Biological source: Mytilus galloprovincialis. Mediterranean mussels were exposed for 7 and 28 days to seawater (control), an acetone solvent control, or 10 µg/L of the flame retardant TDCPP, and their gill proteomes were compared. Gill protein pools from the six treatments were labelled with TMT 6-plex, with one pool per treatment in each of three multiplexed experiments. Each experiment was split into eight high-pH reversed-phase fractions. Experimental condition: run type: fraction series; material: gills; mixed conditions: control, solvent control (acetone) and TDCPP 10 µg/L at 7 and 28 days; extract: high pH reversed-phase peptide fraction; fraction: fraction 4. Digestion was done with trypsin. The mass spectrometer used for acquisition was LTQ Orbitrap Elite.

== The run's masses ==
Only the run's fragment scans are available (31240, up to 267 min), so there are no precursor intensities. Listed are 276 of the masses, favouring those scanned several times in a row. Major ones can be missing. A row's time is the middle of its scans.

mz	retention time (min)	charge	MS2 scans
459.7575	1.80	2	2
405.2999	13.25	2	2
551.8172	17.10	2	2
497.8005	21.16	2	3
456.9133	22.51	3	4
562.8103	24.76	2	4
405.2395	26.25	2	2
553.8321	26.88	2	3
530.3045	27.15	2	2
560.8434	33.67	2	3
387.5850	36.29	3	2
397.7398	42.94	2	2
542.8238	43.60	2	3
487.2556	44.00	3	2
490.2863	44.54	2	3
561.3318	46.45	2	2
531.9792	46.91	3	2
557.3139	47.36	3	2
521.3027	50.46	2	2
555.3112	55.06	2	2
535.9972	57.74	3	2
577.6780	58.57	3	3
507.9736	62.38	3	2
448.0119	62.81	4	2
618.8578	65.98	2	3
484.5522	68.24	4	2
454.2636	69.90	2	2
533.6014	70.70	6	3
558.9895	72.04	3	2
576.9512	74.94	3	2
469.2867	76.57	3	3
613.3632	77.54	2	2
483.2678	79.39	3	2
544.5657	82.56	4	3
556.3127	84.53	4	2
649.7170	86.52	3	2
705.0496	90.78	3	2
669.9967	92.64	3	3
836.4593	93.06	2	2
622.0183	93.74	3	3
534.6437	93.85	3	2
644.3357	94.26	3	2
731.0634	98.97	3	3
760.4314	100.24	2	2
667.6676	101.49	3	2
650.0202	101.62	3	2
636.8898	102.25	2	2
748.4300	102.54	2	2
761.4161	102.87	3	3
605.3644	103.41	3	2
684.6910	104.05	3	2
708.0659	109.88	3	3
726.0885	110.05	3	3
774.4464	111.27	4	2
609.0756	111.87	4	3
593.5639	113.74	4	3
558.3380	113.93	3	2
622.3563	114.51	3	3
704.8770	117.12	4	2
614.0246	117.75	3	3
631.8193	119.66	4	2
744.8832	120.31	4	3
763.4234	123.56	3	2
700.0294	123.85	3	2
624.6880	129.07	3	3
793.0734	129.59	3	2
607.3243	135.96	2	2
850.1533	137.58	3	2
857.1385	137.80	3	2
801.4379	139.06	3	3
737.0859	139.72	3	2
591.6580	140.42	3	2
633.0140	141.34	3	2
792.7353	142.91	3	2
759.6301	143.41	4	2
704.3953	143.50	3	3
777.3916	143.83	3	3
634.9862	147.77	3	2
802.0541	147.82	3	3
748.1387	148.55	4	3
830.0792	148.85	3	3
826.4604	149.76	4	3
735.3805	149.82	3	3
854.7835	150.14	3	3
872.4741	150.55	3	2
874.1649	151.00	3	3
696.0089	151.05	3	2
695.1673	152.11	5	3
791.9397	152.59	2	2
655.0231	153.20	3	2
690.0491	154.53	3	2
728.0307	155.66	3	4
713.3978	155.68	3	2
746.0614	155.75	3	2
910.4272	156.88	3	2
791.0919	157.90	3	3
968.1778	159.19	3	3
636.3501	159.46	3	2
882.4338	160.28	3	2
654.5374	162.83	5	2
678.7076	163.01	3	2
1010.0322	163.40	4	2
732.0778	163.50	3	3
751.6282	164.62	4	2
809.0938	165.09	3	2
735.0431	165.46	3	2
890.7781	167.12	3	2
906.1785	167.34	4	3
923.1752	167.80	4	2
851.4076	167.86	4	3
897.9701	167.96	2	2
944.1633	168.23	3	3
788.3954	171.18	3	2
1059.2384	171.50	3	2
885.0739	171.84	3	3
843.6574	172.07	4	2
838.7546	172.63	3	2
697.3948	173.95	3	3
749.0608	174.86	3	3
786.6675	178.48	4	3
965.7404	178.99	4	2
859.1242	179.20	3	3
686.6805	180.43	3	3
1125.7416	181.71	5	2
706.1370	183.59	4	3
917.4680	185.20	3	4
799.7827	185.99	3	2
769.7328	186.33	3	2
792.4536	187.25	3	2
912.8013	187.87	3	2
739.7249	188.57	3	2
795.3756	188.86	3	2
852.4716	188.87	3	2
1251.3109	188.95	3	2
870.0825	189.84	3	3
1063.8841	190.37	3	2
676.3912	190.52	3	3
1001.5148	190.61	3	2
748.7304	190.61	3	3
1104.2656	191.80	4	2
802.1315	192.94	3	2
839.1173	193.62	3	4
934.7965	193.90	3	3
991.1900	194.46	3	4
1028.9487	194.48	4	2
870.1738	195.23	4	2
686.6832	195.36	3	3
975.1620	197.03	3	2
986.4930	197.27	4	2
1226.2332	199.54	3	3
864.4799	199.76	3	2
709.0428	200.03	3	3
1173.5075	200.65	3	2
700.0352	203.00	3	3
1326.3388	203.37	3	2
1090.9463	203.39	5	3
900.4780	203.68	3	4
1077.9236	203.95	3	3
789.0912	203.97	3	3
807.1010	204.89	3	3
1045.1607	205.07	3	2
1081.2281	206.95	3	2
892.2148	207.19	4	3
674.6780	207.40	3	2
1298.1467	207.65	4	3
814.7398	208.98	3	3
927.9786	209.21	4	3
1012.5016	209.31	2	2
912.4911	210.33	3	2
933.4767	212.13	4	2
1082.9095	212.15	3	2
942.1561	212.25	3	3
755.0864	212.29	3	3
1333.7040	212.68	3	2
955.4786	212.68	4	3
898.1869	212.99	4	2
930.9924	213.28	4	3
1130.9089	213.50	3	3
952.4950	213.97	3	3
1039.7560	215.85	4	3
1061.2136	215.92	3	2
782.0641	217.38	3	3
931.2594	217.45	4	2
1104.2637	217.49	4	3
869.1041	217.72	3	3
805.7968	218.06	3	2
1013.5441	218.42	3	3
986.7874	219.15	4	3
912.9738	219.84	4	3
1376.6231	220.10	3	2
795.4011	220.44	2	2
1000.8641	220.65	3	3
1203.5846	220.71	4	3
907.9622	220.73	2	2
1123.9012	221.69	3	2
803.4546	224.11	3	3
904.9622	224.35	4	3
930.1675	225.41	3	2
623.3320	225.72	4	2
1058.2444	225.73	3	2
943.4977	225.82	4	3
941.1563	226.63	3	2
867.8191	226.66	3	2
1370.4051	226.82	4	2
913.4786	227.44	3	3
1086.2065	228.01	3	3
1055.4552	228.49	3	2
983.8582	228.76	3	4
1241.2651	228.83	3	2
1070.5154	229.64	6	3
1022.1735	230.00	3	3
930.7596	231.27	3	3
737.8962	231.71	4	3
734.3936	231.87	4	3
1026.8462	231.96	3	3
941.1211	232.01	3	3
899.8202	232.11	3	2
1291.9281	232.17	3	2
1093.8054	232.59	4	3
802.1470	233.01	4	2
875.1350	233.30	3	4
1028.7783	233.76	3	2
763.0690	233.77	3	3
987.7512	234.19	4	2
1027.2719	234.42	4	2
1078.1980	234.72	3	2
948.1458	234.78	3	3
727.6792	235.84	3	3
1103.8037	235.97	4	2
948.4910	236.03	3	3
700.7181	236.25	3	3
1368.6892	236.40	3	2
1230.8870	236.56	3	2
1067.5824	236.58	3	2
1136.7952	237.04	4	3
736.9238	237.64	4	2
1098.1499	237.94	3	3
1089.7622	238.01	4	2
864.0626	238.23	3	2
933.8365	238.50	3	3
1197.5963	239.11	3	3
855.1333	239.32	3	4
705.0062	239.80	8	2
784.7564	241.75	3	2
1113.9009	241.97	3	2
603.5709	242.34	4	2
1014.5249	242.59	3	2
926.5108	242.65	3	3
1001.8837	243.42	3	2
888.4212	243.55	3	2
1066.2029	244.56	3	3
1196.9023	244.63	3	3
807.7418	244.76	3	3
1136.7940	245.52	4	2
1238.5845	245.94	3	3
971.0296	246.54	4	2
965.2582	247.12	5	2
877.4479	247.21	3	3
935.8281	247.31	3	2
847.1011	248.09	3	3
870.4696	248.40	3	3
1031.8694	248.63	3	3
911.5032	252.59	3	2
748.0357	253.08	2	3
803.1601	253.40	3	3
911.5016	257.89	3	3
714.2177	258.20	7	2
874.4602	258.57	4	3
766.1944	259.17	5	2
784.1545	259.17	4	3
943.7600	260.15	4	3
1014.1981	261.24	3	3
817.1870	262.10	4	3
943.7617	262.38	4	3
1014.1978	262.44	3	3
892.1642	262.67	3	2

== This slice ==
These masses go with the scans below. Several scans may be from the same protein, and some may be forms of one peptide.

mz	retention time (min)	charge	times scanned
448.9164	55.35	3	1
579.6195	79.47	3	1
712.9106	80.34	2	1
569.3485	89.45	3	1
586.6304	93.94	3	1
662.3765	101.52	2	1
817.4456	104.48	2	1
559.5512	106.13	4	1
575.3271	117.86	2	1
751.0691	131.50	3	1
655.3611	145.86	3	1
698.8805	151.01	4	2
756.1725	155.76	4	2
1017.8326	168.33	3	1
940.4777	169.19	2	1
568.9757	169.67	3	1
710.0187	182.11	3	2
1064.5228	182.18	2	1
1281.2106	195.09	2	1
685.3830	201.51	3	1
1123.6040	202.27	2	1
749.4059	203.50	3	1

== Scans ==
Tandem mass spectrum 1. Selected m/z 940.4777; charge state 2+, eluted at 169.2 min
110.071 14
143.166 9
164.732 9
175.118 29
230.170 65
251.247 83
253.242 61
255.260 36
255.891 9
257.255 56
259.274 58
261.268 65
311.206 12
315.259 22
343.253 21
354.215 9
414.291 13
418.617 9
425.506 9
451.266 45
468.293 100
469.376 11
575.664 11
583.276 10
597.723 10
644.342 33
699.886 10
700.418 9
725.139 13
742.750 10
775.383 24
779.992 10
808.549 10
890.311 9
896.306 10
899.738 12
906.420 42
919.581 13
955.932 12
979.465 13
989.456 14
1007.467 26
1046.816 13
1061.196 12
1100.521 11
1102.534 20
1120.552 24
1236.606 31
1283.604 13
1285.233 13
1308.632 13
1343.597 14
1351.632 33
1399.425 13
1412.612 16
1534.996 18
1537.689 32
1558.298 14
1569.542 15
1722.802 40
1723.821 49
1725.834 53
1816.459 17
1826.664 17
Identified fragments: 175.118: y1 +R, 468.293: y4 +PPV, 1236.606: y10, 1351.632: y11 +D, 1537.689: y13 +AD, 343.253: b1 +(tmt)-L, 414.291: b2 +A, 644.342: b4 +DD, 775.383: b5 +M, 906.420: b6 +M, 1007.467: b7 +T, 1120.552: b8 +I, 1283.604: b9 +Y, 354.215: y3-NH3, 451.266: y4-NH3, 989.456: b7-H2O, 1102.534: b8-H2O, 315.259: a1, 230.170: whole tag
Candidate: (tmt)-LADDMMTIYEPPVR
How sure: 99%
Runners-up: nothing close
From: EF-hand domain-containing protein 1 (MGAL_10B034900, A0A8B6DR40)

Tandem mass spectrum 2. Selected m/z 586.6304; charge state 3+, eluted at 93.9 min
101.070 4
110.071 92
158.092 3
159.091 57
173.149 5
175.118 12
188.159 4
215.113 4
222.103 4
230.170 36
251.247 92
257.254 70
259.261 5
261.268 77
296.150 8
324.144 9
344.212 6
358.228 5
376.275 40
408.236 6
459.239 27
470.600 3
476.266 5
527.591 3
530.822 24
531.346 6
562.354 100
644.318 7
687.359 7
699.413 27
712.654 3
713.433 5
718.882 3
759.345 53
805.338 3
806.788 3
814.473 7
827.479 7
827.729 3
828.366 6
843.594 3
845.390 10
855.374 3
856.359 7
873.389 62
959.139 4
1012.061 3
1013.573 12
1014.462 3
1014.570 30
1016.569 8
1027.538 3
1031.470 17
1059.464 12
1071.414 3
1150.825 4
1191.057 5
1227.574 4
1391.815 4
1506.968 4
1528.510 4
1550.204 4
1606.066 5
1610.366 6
Identified fragments: 376.275: y1 +K(tmt), 562.354: y2 +W, 699.413: y3 +H, 344.212: b1 +(tmt)-N, 459.239: b2 +D, 644.318: b4 +QG, 759.345: b5 +D, 873.389: b6 +N, 1059.464: b7 +W, 855.374: b6-H2O, 856.359: b6-NH3, 845.390: a6, 1031.470: a7, 296.150: int(WH-CO), 324.144: int(WH), 101.070: imm(Q), 110.071: imm(H), 159.091: imm(W), 230.170: whole tag
Candidate: (tmt)-NDQGDNWHWK(tmt)
How sure: 99%
Runners-up: nothing close
From: EF-hand domain-containing protein 1 (MGAL_10B034900, A0A8B6DR40)

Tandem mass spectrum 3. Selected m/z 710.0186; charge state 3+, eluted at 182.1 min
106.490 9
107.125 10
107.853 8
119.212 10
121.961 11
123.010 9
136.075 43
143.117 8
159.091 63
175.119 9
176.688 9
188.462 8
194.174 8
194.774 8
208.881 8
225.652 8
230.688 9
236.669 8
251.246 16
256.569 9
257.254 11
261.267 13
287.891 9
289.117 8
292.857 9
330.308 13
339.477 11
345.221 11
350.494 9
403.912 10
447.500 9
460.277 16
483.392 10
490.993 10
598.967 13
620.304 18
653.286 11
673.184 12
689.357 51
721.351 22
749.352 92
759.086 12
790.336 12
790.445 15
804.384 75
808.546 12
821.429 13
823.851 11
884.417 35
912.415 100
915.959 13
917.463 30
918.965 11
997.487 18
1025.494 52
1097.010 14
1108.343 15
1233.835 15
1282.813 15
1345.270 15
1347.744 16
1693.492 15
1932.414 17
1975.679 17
Identified fragments: 175.119: y1 +R, 345.221: y3 +GI, 689.357: y7, 804.384: y8 +D, 917.463: y9 +I, 460.277: b2 +(tmt)-VM, 620.304: b3 +C(cam), 749.352: b4 +E, 912.415: b5 +Y, 1025.494: b6 +L, 721.351: a4, 884.417: a5, 136.075: imm(Y), 159.091: imm(W)
Candidate: (tmt)-VMC(cam)EYLWIDGTGEGIR
How sure: 99%
Runners-up: nothing close
From: Glutamine synthetase (MGAL_10B038405, A0A8B6F225)

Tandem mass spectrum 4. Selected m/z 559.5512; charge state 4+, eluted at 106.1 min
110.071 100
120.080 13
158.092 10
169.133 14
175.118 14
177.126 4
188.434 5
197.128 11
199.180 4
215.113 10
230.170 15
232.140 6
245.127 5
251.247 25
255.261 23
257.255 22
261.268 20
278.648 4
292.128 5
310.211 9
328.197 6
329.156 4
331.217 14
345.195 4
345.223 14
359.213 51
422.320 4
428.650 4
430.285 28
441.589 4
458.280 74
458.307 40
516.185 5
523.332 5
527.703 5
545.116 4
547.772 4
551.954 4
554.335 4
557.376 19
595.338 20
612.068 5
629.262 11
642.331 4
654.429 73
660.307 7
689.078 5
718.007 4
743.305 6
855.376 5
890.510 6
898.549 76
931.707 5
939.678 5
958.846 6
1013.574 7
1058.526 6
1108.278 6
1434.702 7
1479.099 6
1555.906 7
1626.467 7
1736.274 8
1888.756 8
Identified fragments: 175.118: y1 +R, 232.140: y2 +G, 345.223: y3 +I, 458.307: y4 +L, 557.376: y5 +V, 654.429: y6 +P, 898.549: y8 +PF, 1013.574: y9 +D, 359.213: b1 +(tmt)-E, 458.280: b2 +V, 595.338: b3 +H, 158.092: y1-NH3, 215.113: y2-NH3, 328.197: y3-NH3, 331.217: a1, 430.285: a2, 169.133: int(PV-CO), 197.128: int(PV), 245.127: int(PF), 310.211: int(PVL), 329.156: int(DGR), 554.335: int(PFPVL), 110.071: imm(H), 120.080: imm(F), 230.170: whole tag
Candidate: (tmt)-EVHNANDGRDPFPVLIGR
How sure: 99%
Runners-up: nothing close
From: EF-hand domain-containing protein 1 (MGAL_10B034900, A0A8B6DR40)

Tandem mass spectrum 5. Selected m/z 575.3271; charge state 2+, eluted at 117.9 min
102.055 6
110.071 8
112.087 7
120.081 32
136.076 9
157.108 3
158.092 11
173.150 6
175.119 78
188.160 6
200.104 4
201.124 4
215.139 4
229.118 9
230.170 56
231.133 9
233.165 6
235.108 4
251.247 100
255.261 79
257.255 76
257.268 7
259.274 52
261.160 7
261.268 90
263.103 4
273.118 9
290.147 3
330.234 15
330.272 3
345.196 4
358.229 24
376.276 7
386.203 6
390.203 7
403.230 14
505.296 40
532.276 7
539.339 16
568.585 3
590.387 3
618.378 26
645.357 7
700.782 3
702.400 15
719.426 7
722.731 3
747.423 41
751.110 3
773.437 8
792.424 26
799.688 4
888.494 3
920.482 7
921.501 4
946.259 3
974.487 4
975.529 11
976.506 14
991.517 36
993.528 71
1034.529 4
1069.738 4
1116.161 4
Identified fragments: 175.119: y1 +R, 290.147: y2 +D, 403.230: y3 +L, 532.276: y4 +E, 645.357: y5 +L, 792.424: y6 +F, 358.229: b1 +(tmt)-Q, 505.296: b2 +F, 618.378: b3 +L, 747.423: b4 +E, 975.529: b6 +LD, 157.108: y1-H2O, 158.092: y1-NH3, 273.118: y2-NH3, 386.203: y3-NH3, 330.234: a1, 590.387: a3, 719.426: a4, 390.203: int(FLE), 102.055: imm(E), 112.087: imm(R-NH3), 120.081: imm(F), 230.170: whole tag
Candidate: (tmt)-QFLELDR
How sure: 99%
Runners-up: nothing close
From: EF-hand domain-containing protein 1 (MGAL_10B034900, A0A8B6DR40)

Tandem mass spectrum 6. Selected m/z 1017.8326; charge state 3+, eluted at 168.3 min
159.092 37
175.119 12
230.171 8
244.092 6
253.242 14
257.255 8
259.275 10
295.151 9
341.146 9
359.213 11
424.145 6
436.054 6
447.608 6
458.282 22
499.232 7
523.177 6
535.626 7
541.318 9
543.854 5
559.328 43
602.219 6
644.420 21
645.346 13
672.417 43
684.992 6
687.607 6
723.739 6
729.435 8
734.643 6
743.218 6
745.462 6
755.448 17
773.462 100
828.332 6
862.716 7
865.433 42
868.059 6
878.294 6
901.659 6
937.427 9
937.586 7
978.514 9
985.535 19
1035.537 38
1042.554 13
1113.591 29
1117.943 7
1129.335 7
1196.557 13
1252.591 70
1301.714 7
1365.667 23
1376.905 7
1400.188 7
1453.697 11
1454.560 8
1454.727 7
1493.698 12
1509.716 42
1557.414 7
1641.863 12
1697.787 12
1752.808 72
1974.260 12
Identified fragments: 175.119: y1 +R, 645.346: y5, 865.433: y7 +GY, 978.514: y8 +I, 1035.537: y9 +G, 1252.591: y11 +GC(cam), 1365.667: y12 +L, 1509.716: y14 +GS, 1752.808: y17 +GGE, 359.213: b1 +(tmt)-E, 458.282: b2 +V, 559.328: b3 +T, 672.417: b4 +I, 773.462: b5 +T, 985.535: b7 +PN(deam), 1042.554: b8 +G, 1113.591: b9 +A, 295.151: y2-NH3, 541.318: b3-H2O, 755.448: b5-H2O, 644.420: a4, 745.462: a5, 244.092: int(N(deam)GA), 341.146: int(PN(deam)GA), 159.092: imm(W), 230.171: whole tag
Candidate: (tmt)-EVTITPN(deam)GAWGGEGSLGC(cam)GIGYGYLHR
How sure: 95%
Runners-up: nothing close
From: PDZ GRASP-type domain-containing protein (MGAL_10B008365, A0A8B6BRR1)

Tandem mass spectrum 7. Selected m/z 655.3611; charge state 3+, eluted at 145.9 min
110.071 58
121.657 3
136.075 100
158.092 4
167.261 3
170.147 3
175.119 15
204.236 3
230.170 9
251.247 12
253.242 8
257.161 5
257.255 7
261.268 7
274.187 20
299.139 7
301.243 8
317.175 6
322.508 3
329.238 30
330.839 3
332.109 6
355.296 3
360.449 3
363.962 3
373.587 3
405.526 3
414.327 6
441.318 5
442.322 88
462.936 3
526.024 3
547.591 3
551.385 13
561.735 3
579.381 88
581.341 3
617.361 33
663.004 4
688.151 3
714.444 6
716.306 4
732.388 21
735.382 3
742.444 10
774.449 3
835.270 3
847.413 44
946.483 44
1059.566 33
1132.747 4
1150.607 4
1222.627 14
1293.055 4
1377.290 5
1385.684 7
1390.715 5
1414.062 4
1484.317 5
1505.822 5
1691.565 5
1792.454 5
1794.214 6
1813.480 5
Identified fragments: 175.119: y1 +R, 274.187: y2 +V, 617.361: y5 +TLE, 732.388: y6 +D, 847.413: y7 +D, 946.483: y8 +V, 1059.566: y9 +L, 1222.627: y10 +Y, 1385.684: y11 +Y, 329.238: b1 +(tmt)-V, 442.322: b2 +I, 579.381: b3 +H, 742.444: b4 +Y, 158.092: y1-NH3, 257.161: y2-NH3, 301.243: a1, 414.327: a2, 551.385: a3, 714.444: a4, 332.109: int(DDT), 110.071: imm(H), 136.075: imm(Y), 230.170: whole tag
Candidate: (tmt)-VIHYYLVDDTLEVR
How sure: 99%
Runners-up: nothing close
From: EF-hand domain-containing protein 1 (MGAL_10B034900, A0A8B6DR40)

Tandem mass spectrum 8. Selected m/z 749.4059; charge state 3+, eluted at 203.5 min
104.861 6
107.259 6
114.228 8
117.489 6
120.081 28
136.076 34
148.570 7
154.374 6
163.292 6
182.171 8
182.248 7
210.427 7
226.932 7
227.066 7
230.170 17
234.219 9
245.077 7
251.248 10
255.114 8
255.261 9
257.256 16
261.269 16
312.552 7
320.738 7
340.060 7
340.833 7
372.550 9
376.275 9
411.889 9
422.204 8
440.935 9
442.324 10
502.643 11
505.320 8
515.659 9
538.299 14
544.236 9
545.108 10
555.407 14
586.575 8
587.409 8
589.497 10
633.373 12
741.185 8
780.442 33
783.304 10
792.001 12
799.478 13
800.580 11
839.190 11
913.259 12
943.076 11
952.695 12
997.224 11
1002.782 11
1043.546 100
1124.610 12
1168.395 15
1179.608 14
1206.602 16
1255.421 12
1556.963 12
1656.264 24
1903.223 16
Identified fragments: 376.275: y1 +K(tmt), 505.320: y2 +E, 633.373: y3 +Q, 780.442: y4 +F, 442.324: b2 +(tmt)-IV, 555.407: b3 +L, 799.478: b5 +ED, 1043.546: b7 +ED, 1206.602: b8 +Y, 120.081: imm(F), 136.076: imm(Y), 230.170: whole tag
Candidate: (tmt)-IVLEDEDYFLFQEK(tmt)
How sure: 99%
Runners-up: nothing close
From: 10 kDa heat shock protein, mitochondrial (MGAL_10B046844, A0A8B6GRZ3)

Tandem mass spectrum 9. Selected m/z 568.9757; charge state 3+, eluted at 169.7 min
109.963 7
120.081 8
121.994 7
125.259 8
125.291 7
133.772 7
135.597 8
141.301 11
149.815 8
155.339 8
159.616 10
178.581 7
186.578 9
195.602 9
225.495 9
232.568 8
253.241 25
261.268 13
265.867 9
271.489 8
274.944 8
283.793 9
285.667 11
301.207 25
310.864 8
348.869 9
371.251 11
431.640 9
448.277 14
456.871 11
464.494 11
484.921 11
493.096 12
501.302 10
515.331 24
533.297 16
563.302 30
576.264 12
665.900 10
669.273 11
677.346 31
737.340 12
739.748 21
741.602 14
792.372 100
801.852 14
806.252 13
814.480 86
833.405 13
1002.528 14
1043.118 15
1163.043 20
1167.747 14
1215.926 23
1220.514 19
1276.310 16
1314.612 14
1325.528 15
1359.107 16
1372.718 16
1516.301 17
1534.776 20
Identified fragments: 515.331: y4, 814.480: y7 +DAI, 301.207: b1 +(tmt)-A, 448.277: b2 +F, 563.302: b3 +D, 677.346: b4 +N, 792.372: b5 +D, 120.081: imm(F)
Candidate: (tmt)-AFDNDVDAILQVR
How sure: 99%
Runners-up: nothing close
From: Propionyl-CoA carboxylase beta chain, mitochondrial (MGAL_10B075948, A0A8B6EPF5)

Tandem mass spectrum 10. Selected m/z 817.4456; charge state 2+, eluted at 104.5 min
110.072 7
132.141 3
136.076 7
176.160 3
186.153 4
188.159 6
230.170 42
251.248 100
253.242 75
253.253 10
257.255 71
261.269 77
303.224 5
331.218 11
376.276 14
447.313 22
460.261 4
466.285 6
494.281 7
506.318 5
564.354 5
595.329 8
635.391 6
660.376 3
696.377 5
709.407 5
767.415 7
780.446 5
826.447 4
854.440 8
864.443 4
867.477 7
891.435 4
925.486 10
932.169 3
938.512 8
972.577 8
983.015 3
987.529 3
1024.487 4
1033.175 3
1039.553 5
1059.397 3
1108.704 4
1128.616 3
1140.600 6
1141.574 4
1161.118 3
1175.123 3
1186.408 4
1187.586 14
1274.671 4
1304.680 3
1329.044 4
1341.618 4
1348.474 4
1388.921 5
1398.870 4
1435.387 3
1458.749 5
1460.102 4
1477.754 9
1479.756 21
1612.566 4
Identified fragments: 376.276: y1 +K(tmt), 447.313: y2 +A, 709.407: y4 +FD, 780.446: y5 +A, 867.477: y6 +S, 938.512: y7 +A, 1039.553: y8 +T, 1140.600: y9 +T, 331.218: b1 +(tmt)-T, 494.281: b2 +Y, 595.329: b3 +T, 696.377: b4 +T, 767.415: b5 +A, 854.440: b6 +S, 925.486: b7 +A, 1187.586: b9 +FD, 303.224: a1, 466.285: a2, 826.447: a6, 136.076: imm(Y), 230.170: whole tag
Candidate: (tmt)-TYTTASAFDAK(tmt)
How sure: 99%
Runners-up: nothing close
From: EF-hand domain-containing protein 1 (MGAL_10B034900, A0A8B6DR40)

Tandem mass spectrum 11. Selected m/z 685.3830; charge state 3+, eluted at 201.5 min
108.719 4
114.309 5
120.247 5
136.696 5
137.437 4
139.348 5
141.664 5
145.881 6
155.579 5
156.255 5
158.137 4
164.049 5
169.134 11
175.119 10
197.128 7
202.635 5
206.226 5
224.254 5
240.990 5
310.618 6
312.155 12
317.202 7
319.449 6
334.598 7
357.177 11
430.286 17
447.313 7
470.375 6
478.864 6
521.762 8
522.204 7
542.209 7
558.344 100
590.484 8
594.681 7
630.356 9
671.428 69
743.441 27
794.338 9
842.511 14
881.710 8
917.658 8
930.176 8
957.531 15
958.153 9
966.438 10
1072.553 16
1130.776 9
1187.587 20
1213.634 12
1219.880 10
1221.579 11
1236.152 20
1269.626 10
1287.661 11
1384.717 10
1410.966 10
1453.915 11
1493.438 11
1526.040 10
Identified fragments: 175.119: y1 +R, 630.356: y5, 743.441: y6 +I, 842.511: y7 +V, 957.531: y8 +D, 1072.553: y9 +D, 1187.587: y10 +D, 317.202: b1 +(tmt)-S, 430.286: b2 +L, 558.344: b3 +Q, 671.428: b4 +L, 1269.626: y11-NH3, 169.134: int(PV-CO), 197.128: int(PV), 312.155: int(PVD), 357.177: int(INE), 542.209: int(PVDDD)
Candidate: (tmt)-SLQLPVDDDVINELVR
How sure: 99%
Runners-up: nothing close
From: EF-hand domain-containing protein 1 (MGAL_10B034900, A0A8B6DR40)

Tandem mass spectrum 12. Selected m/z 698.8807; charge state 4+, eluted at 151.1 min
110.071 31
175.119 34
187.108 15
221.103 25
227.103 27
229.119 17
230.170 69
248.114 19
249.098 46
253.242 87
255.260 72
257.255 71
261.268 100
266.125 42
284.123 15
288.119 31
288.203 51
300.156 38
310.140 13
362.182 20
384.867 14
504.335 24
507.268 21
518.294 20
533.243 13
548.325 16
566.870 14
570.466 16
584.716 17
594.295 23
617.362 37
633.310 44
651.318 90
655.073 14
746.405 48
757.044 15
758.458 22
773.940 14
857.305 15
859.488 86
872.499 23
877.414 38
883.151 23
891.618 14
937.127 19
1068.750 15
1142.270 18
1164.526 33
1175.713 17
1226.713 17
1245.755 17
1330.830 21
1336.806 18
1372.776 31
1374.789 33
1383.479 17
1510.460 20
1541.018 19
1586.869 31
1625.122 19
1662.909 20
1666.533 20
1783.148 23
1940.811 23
Identified fragments: 175.119: y1 +R, 288.203: y2 +L, 518.294: y4 +TE, 617.362: y5 +V, 746.405: y6 +E, 859.488: y7 +L, 872.499: y13++, 266.125: b2 +QH, 507.268: b5 +LGA, 594.295: b6 +S, 651.318: b7 +G, 877.414: b9 +PE, 1164.526: b12 +TAD, 248.114: b2-H2O, 249.098: b2-NH3, 362.182: b3-NH3, 633.310: b7-H2O, 284.123: int(GPE), 288.119: int(TAD), 300.156: int(VEA), 110.071: imm(H), 230.170: whole tag
Candidate: QHLGASGPETADVEALK(tmt)LEVTELR
How sure: 99%
Runners-up: nothing close
From: c-Myc-binding protein (MGAL_10B092677, A0A8B6GPL4)

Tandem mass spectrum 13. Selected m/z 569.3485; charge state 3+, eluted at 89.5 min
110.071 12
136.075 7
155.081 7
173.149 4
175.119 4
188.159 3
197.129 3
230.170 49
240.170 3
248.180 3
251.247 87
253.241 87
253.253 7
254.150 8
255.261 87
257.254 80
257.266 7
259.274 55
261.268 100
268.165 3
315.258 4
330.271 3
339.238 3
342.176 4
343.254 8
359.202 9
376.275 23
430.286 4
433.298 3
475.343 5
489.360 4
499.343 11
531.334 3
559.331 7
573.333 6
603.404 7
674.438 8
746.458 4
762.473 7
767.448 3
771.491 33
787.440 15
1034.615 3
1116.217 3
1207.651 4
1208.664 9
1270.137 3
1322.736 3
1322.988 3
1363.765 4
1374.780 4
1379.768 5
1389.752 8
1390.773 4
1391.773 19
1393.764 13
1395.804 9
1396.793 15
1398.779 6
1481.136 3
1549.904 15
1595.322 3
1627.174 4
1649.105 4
Identified fragments: 376.275: y1 +K(tmt), 1034.615: y5, 1363.765: y8 +SEI, 343.254: b1 +(tmt)-L, 430.286: b2 +S, 559.331: b3 +E, 787.440: b5 +ID, 315.258: a1, 531.334: a3, 230.170: whole tag
Candidate: (tmt)-LSEIDEGK(tmt)K(tmt)
How sure: 90%
Runners-up: nothing close
From: Enkurin domain-containing protein (MGAL_10B020047, A0A8B6CEM6)

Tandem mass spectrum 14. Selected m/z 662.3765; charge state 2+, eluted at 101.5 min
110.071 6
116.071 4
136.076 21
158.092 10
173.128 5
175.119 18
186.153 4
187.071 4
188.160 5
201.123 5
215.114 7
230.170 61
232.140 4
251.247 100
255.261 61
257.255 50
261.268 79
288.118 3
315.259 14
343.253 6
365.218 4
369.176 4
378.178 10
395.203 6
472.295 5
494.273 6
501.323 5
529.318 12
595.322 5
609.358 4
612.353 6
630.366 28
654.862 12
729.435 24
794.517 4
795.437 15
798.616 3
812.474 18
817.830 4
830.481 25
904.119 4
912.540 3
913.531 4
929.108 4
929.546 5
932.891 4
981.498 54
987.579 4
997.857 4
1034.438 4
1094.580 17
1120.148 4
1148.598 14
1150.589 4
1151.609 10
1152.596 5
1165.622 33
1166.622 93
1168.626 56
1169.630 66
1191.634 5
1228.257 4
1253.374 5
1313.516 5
Identified fragments: 175.119: y1 +R, 232.140: y2 +G, 395.203: y3 +Y, 494.273: y4 +V, 595.322: y5 +T, 795.437: y7 +TV, 981.498: y9 +GE, 343.253: b1 +(tmt)-I, 529.318: b3 +GE, 630.366: b4 +T, 729.435: b5 +V, 830.481: b6 +T, 929.546: b7 +V, 158.092: y1-NH3, 215.114: y2-NH3, 378.178: y3-NH3, 612.353: b4-H2O, 812.474: b6-H2O, 315.259: a1, 501.323: a3, 288.118: int(GET), 136.076: imm(Y), 230.170: whole tag
Candidate: (tmt)-IGETVTVYGR
How sure: 99%
Runners-up: nothing close
From: EF-hand domain-containing protein 1 (MGAL_10B034900, A0A8B6DR40)

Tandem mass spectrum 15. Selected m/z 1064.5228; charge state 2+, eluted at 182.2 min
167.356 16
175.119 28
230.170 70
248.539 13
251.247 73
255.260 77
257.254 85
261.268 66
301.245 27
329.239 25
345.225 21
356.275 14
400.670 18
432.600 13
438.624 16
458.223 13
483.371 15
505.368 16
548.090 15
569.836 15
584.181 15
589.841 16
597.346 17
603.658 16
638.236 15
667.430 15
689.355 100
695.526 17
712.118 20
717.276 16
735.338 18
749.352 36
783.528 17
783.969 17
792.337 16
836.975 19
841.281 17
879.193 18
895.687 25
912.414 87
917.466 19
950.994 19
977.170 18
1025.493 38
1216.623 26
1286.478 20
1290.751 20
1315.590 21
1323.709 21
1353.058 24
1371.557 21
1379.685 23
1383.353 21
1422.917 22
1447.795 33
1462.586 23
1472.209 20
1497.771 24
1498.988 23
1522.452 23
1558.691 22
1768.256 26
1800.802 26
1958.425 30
The same neutral mass as scan 3, in a different charge state and at about the same time. Shared peaks include scan 3's b4, b5, b6, y1, y3, y7 and y9.
Identified fragments: 175.119: y1 +R, 345.225: y3 +GI, 689.355: y7, 917.466: y9 +ID, 1216.623: y11 +LW, 1379.685: y12 +Y, 329.239: b1 +(tmt)-V, 749.352: b4 +MC(cam)E, 912.414: b5 +Y, 1025.493: b6 +L, 301.245: a1, 584.181: int(MC(cam)EY), 230.170: whole tag
Candidate: (tmt)-VMC(cam)EYLWIDGTGEGIR
How sure: 99%
Runners-up: nothing close
From: Glutamine synthetase (MGAL_10B038405, A0A8B6F225)

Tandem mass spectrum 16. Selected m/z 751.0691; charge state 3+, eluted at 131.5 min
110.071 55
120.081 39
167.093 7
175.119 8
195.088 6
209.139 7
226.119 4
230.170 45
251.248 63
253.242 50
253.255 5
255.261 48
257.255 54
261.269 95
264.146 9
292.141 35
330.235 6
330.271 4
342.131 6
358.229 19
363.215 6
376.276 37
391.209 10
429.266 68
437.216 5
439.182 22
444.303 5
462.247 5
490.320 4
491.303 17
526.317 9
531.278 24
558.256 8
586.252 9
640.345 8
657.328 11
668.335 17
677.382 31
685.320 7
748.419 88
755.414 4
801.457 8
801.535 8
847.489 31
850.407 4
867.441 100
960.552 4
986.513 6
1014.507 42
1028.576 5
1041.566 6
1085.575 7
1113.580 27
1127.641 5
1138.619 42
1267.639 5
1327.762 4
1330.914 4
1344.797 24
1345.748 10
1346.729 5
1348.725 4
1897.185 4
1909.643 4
Identified fragments: 376.276: y1 +K(tmt), 491.303: y2 +D, 677.382: y3 +W, 748.419: y4 +A, 847.489: y5 +V, 1041.566: y7 +GH, 1138.619: y8 +P, 358.229: b1 +(tmt)-Q, 429.266: b2 +A, 526.317: b3 +P, 867.441: b6 +PED, 1014.507: b7 +F, 1113.580: b8 +V, 850.407: b6-NH3, 330.235: a1, 986.513: a7, 1085.575: a8, 167.093: int(GH-CO), 195.088: int(GH), 292.141: int(PGH), 342.131: int(PED), 391.209: int(VPGH), 439.182: int(PPED), 462.247: int(PGHVA), 586.252: int(PPEDF), 685.320: int(PPEDFV), 110.071: imm(H), 120.081: imm(F), 230.170: whole tag
Candidate: (tmt)-QAPPEDFVPGHVAWDK(tmt)
How sure: 99%
Runners-up: nothing close
From: EF-hand domain-containing protein 1 (MGAL_10B034900, A0A8B6DR40)

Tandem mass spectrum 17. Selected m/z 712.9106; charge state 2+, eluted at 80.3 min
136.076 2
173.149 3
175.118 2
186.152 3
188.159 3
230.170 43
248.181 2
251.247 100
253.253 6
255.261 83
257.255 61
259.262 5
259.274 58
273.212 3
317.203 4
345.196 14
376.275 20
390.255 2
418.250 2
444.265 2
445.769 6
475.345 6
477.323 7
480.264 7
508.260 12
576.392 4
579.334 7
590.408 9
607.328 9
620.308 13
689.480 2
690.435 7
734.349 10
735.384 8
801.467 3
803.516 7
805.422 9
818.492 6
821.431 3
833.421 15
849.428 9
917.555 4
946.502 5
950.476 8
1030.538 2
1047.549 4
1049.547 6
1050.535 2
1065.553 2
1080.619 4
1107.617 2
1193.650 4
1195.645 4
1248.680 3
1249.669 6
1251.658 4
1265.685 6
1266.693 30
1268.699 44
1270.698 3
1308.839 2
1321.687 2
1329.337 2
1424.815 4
Identified fragments: 376.275: y1 +K(tmt), 475.345: y2 +V, 576.392: y3 +T, 690.435: y4 +N, 818.492: y5 +Q, 917.555: y6 +V, 1080.619: y7 +Y, 345.196: b1 +(tmt)-D, 508.260: b2 +Y, 607.328: b3 +V, 735.384: b4 +Q, 849.428: b5 +N, 950.476: b6 +T, 1049.547: b7 +V, 801.467: y5-NH3, 317.203: a1, 480.264: a2, 579.334: a3, 821.431: a5, 1424.815: precursor, 136.076: imm(Y), 230.170: whole tag
Candidate: (tmt)-DYVQNTVK(tmt)
How sure: 99%
Runners-up: nothing close
From: G domain-containing protein (MGAL_10B044204, A0A8B6F405)

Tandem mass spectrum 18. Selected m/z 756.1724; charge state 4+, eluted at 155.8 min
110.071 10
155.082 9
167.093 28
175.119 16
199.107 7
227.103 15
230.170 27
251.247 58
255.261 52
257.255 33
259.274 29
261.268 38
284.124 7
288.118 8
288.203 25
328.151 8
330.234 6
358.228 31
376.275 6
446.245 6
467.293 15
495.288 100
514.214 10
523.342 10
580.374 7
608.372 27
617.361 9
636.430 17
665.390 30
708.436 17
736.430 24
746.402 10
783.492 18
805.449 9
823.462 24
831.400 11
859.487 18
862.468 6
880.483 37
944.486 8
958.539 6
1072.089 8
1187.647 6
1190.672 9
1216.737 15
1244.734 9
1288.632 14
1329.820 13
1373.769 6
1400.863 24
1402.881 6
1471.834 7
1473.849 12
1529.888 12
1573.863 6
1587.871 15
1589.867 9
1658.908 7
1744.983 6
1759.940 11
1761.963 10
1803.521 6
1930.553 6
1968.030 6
Against scan 12, the neutral mass is about 229.17 Da heavier. Recurring here: that scan's y1, y2, y5, y6 and y7. Shifted by that mass: that scan's b2 to 495.288, b5 to 736.430, b6 to 823.462, b7 to 880.483.
Identified fragments: 175.119: y1 +R, 288.203: y2 +L, 617.361: y5 +VTE, 746.402: y6 +E, 859.487: y7 +L, 1216.737: y8 +K(tmt), 1329.820: y9 +L, 1400.863: y10 +A, 958.539: y15++, 358.228: b1 +(tmt)-Q, 495.288: b2 +H, 608.372: b3 +L, 665.390: b4 +G, 736.430: b5 +A, 823.462: b6 +S, 880.483: b7 +G, 862.468: b7-H2O, 330.234: a1, 467.293: a2, 580.374: a3, 708.436: a5, 155.082: int(GP), 199.107: int(PE-CO), 227.103: int(PE), 284.124: int(GPE), 288.118: int(TAD), 328.151: int(PET), 514.214: int(PETAD), 110.071: imm(H), 230.170: whole tag
Candidate: (tmt)-QHLGASGPETADVEALK(tmt)LEVTELR
How sure: 99%
Runners-up: nothing close
From: c-Myc-binding protein (MGAL_10B092677, A0A8B6GPL4)

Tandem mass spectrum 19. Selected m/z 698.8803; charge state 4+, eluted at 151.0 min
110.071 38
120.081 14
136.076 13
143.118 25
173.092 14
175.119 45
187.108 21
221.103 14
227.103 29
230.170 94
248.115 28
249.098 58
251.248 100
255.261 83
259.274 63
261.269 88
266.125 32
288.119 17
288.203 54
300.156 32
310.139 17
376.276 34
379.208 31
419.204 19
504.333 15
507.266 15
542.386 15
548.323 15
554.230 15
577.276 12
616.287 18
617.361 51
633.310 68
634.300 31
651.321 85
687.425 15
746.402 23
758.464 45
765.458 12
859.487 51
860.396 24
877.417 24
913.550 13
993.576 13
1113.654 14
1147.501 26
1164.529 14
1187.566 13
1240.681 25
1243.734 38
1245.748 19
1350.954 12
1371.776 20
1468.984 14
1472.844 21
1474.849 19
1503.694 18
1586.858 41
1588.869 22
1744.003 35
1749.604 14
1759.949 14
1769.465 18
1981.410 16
Same precursor as scan 12 and at about the same time. The peaks in common include that scan's b7, b9, b12, y1, y2, y5, y6 and y7.
Identified fragments: 175.119: y1 +R, 288.203: y2 +L, 617.361: y5 +VTE, 746.402: y6 +E, 859.487: y7 +L, 765.458: y11++, 1744.003: y13 +DV, 266.125: b2 +QH, 379.208: b3 +L, 507.266: b5 +GA, 651.321: b7 +SG, 877.417: b9 +PE, 1164.529: b12 +TAD, 248.115: b2-H2O, 249.098: b2-NH3, 419.204: b4-NH3, 577.276: b6-NH3, 633.310: b7-H2O, 634.300: b7-NH3, 860.396: b9-NH3, 1147.501: b12-NH3, 173.092: int(TA), 227.103: int(PE), 288.119: int(TAD), 300.156: int(VEA), 542.386: int(ALK(tmt)), 110.071: imm(H), 230.170: whole tag
Candidate: QHLGASGPETADVEALK(tmt)LEVTELR
How sure: 99%
Runners-up: nothing close
From: c-Myc-binding protein (MGAL_10B092677, A0A8B6GPL4)

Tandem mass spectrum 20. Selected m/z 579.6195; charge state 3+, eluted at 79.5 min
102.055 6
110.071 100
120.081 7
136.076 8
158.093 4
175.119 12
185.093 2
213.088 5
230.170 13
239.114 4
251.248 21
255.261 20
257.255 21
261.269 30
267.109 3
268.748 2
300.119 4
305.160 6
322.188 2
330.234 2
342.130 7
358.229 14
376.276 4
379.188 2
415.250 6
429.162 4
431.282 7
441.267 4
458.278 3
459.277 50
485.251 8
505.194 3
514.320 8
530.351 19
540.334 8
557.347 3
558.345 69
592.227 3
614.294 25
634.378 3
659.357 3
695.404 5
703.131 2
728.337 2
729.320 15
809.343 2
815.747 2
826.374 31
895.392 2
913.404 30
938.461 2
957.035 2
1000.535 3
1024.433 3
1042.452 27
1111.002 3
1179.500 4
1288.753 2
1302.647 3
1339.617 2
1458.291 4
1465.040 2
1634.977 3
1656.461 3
Identified fragments: 175.119: y1 +R, 322.188: y2 +F, 485.251: y3 +Y, 614.294: y4 +E, 729.320: y5 +D, 826.374: y6 +P, 913.404: y7 +S, 1042.452: y8 +E, 1179.500: y9 +H, 358.229: b1 +(tmt)-Q, 459.277: b2 +T, 558.345: b3 +V, 695.404: b4 +H, 158.093: y1-NH3, 305.160: y2-NH3, 809.343: y6-NH3, 895.392: y7-H2O, 1024.433: y8-H2O, 441.267: b2-H2O, 540.334: b3-H2O, 330.234: a1, 431.282: a2, 530.351: a3, 185.093: int(SP), 213.088: int(PD), 239.114: int(HE-CO), 267.109: int(HE), 300.119: int(SPD), 342.130: int(PDE), 429.162: int(ESPD), 505.194: int(PDEY), 102.055: imm(E), 110.071: imm(H), 120.081: imm(F), 136.076: imm(Y), 230.170: whole tag
Candidate: (tmt)-QTVHESPDEYFR
How sure: 99%
Runners-up: nothing close
From: EF-hand domain-containing protein 1 (MGAL_10B034900, A0A8B6DR40)

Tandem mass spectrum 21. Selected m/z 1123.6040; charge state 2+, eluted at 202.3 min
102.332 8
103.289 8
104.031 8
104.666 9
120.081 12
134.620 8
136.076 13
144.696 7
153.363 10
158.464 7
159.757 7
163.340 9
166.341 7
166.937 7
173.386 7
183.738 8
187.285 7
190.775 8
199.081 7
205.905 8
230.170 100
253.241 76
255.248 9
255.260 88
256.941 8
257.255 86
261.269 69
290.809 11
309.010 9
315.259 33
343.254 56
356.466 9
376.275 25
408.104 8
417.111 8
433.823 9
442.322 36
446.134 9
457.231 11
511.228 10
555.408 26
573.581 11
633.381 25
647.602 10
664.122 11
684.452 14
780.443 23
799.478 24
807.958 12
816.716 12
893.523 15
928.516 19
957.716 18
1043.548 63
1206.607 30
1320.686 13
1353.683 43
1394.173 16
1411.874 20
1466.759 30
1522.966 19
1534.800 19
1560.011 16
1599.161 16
Same neutral mass as scan 8, in a different charge state. Recurring here: that scan's b2, b3, b5, b7, b8, y1, y3 and y4.
Identified fragments: 376.275: y1 +K(tmt), 633.381: y3 +QE, 780.443: y4 +F, 893.523: y5 +L, 343.254: b1 +(tmt)-I, 442.322: b2 +V, 555.408: b3 +L, 684.452: b4 +E, 799.478: b5 +D, 928.516: b6 +E, 1043.548: b7 +D, 1206.607: b8 +Y, 1353.683: b9 +F, 1466.759: b10 +L, 315.259: a1, 457.231: int(VLED), 120.081: imm(F), 136.076: imm(Y), 230.170: whole tag
Candidate: (tmt)-IVLEDEDYFLFQEK(tmt)
How sure: 99%
Runners-up: nothing close
From: 10 kDa heat shock protein, mitochondrial (MGAL_10B046844, A0A8B6GRZ3)

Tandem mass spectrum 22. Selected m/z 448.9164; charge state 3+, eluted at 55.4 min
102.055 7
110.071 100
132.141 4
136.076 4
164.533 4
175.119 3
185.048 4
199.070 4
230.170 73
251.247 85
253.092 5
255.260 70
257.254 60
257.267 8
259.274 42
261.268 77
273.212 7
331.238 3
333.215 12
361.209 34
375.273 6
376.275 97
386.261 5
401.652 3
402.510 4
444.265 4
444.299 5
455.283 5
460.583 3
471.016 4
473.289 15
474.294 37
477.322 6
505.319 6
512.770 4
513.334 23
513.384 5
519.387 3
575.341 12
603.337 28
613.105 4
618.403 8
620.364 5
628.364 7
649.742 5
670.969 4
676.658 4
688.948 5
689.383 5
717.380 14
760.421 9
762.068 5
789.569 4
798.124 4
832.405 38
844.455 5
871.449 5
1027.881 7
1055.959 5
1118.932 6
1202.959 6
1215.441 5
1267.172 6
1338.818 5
Identified fragments: 376.275: y1 +K(tmt), 513.334: y2 +H, 628.364: y3 +D, 871.449: y5 +EN, 361.209: b1 +(tmt)-M, 474.294: b2 +L, 603.337: b3 +E, 717.380: b4 +N, 832.405: b5 +D, 333.215: a1, 575.341: a3, 689.383: a4, 102.055: imm(E), 110.071: imm(H), 230.170: whole tag
Candidate: (tmt)-MLENDHK(tmt)
How sure: 99%
Runners-up: nothing close
From: EF-hand domain-containing protein 1 (MGAL_10B034900, A0A8B6DR40)

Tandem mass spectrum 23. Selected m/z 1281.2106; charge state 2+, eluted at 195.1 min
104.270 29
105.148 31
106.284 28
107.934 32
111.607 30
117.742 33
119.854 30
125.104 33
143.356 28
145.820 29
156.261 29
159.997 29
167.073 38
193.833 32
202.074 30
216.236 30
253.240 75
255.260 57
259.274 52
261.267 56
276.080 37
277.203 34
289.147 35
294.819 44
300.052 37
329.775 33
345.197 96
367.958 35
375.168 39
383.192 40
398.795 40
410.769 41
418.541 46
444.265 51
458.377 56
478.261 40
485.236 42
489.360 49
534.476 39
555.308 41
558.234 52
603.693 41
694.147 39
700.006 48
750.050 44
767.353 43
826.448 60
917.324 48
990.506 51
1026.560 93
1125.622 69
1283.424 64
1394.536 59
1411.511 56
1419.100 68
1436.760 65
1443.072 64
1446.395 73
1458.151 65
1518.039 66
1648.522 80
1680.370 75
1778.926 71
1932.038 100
Identified fragments: 489.360: y2 +IK(tmt), 1436.760: y11, 345.197: b1 +(tmt)-D, 444.265: b2 +V, 826.448: b6, 1026.560: b8 +TV, 1125.622: b9 +V
Candidate: (tmt)-DVPGLDTVVPLESTAAYDIK(tmt)
How sure: 90%
Runners-up: nothing close
From: Propionyl-CoA carboxylase beta chain, mitochondrial (MGAL_10B075948, A0A8B6EPF5)

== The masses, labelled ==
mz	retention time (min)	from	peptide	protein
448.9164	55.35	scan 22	(tmt)-MLENDHK(tmt)	EF-hand domain-containing protein 1 (A0A8B6DR40)
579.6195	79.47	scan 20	(tmt)-QTVHESPDEYFR	EF-hand domain-containing protein 1 (A0A8B6DR40)
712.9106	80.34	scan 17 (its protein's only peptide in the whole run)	(tmt)-DYVQNTVK(tmt)	G domain-containing protein (A0A8B6F405) (rests on one peptide)
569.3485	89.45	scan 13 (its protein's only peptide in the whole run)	(tmt)-LSEIDEGK(tmt)K(tmt)	Enkurin domain-containing protein (A0A8B6CEM6) (rests on one peptide)
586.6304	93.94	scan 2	(tmt)-NDQGDNWHWK(tmt)	EF-hand domain-containing protein 1 (A0A8B6DR40)
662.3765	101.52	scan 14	(tmt)-IGETVTVYGR	EF-hand domain-containing protein 1 (A0A8B6DR40)
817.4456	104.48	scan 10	(tmt)-TYTTASAFDAK(tmt)	EF-hand domain-containing protein 1 (A0A8B6DR40)
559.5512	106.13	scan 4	(tmt)-EVHNANDGRDPFPVLIGR	EF-hand domain-containing protein 1 (A0A8B6DR40)
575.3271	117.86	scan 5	(tmt)-QFLELDR	EF-hand domain-containing protein 1 (A0A8B6DR40)
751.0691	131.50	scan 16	(tmt)-QAPPEDFVPGHVAWDK(tmt)	EF-hand domain-containing protein 1 (A0A8B6DR40)
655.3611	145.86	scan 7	(tmt)-VIHYYLVDDTLEVR	EF-hand domain-containing protein 1 (A0A8B6DR40)
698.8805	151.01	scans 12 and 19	QHLGASGPETADVEALK(tmt)LEVTELR	c-Myc-binding protein (A0A8B6GPL4)
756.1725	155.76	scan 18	(tmt)-QHLGASGPETADVEALK(tmt)LEVTELR	c-Myc-binding protein (A0A8B6GPL4)
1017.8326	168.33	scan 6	(tmt)-EVTITPN(deam)GAWGGEGSLGC(cam)GIGYGYLHR	PDZ GRASP-type domain-containing protein (A0A8B6BRR1)
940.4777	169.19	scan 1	(tmt)-LADDMMTIYEPPVR	EF-hand domain-containing protein 1 (A0A8B6DR40)
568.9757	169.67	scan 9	(tmt)-AFDNDVDAILQVR	Propionyl-CoA carboxylase beta chain, mitochondrial (A0A8B6EPF5)
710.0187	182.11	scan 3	(tmt)-VMC(cam)EYLWIDGTGEGIR	Glutamine synthetase (A0A8B6F225)
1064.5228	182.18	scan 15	(tmt)-VMC(cam)EYLWIDGTGEGIR	Glutamine synthetase (A0A8B6F225)
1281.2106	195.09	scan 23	(tmt)-DVPGLDTVVPLESTAAYDIK(tmt)	Propionyl-CoA carboxylase beta chain, mitochondrial (A0A8B6EPF5)
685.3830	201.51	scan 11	(tmt)-SLQLPVDDDVINELVR	EF-hand domain-containing protein 1 (A0A8B6DR40)
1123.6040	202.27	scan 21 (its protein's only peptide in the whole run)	(tmt)-IVLEDEDYFLFQEK(tmt)	10 kDa heat shock protein, mitochondrial (A0A8B6GRZ3) (rests on one peptide)
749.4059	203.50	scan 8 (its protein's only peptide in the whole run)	(tmt)-IVLEDEDYFLFQEK(tmt)	10 kDa heat shock protein, mitochondrial (A0A8B6GRZ3) (rests on one peptide)

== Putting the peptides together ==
- Scans 1, 2, 4, 5, 7, 10, 11, 14, 16, 20 and 22: 11 peptides of EF-hand domain-containing protein 1 (MGAL_10B034900, A0A8B6DR40). These scans cover residues 1229-1244, 1255-1266, 1307-1316, 1374-1384, 1386-1392, 1415-1446, 1483-1492, 1564-1570, 1596-1609 and 1757-1772 of its 1794 residues.
- Scans 9 and 23: 2 peptides of Propionyl-CoA carboxylase beta chain, mitochondrial (MGAL_10B075948, A0A8B6EPF5). These scans cover residues 57-69 and 95-114 of its 335 residues.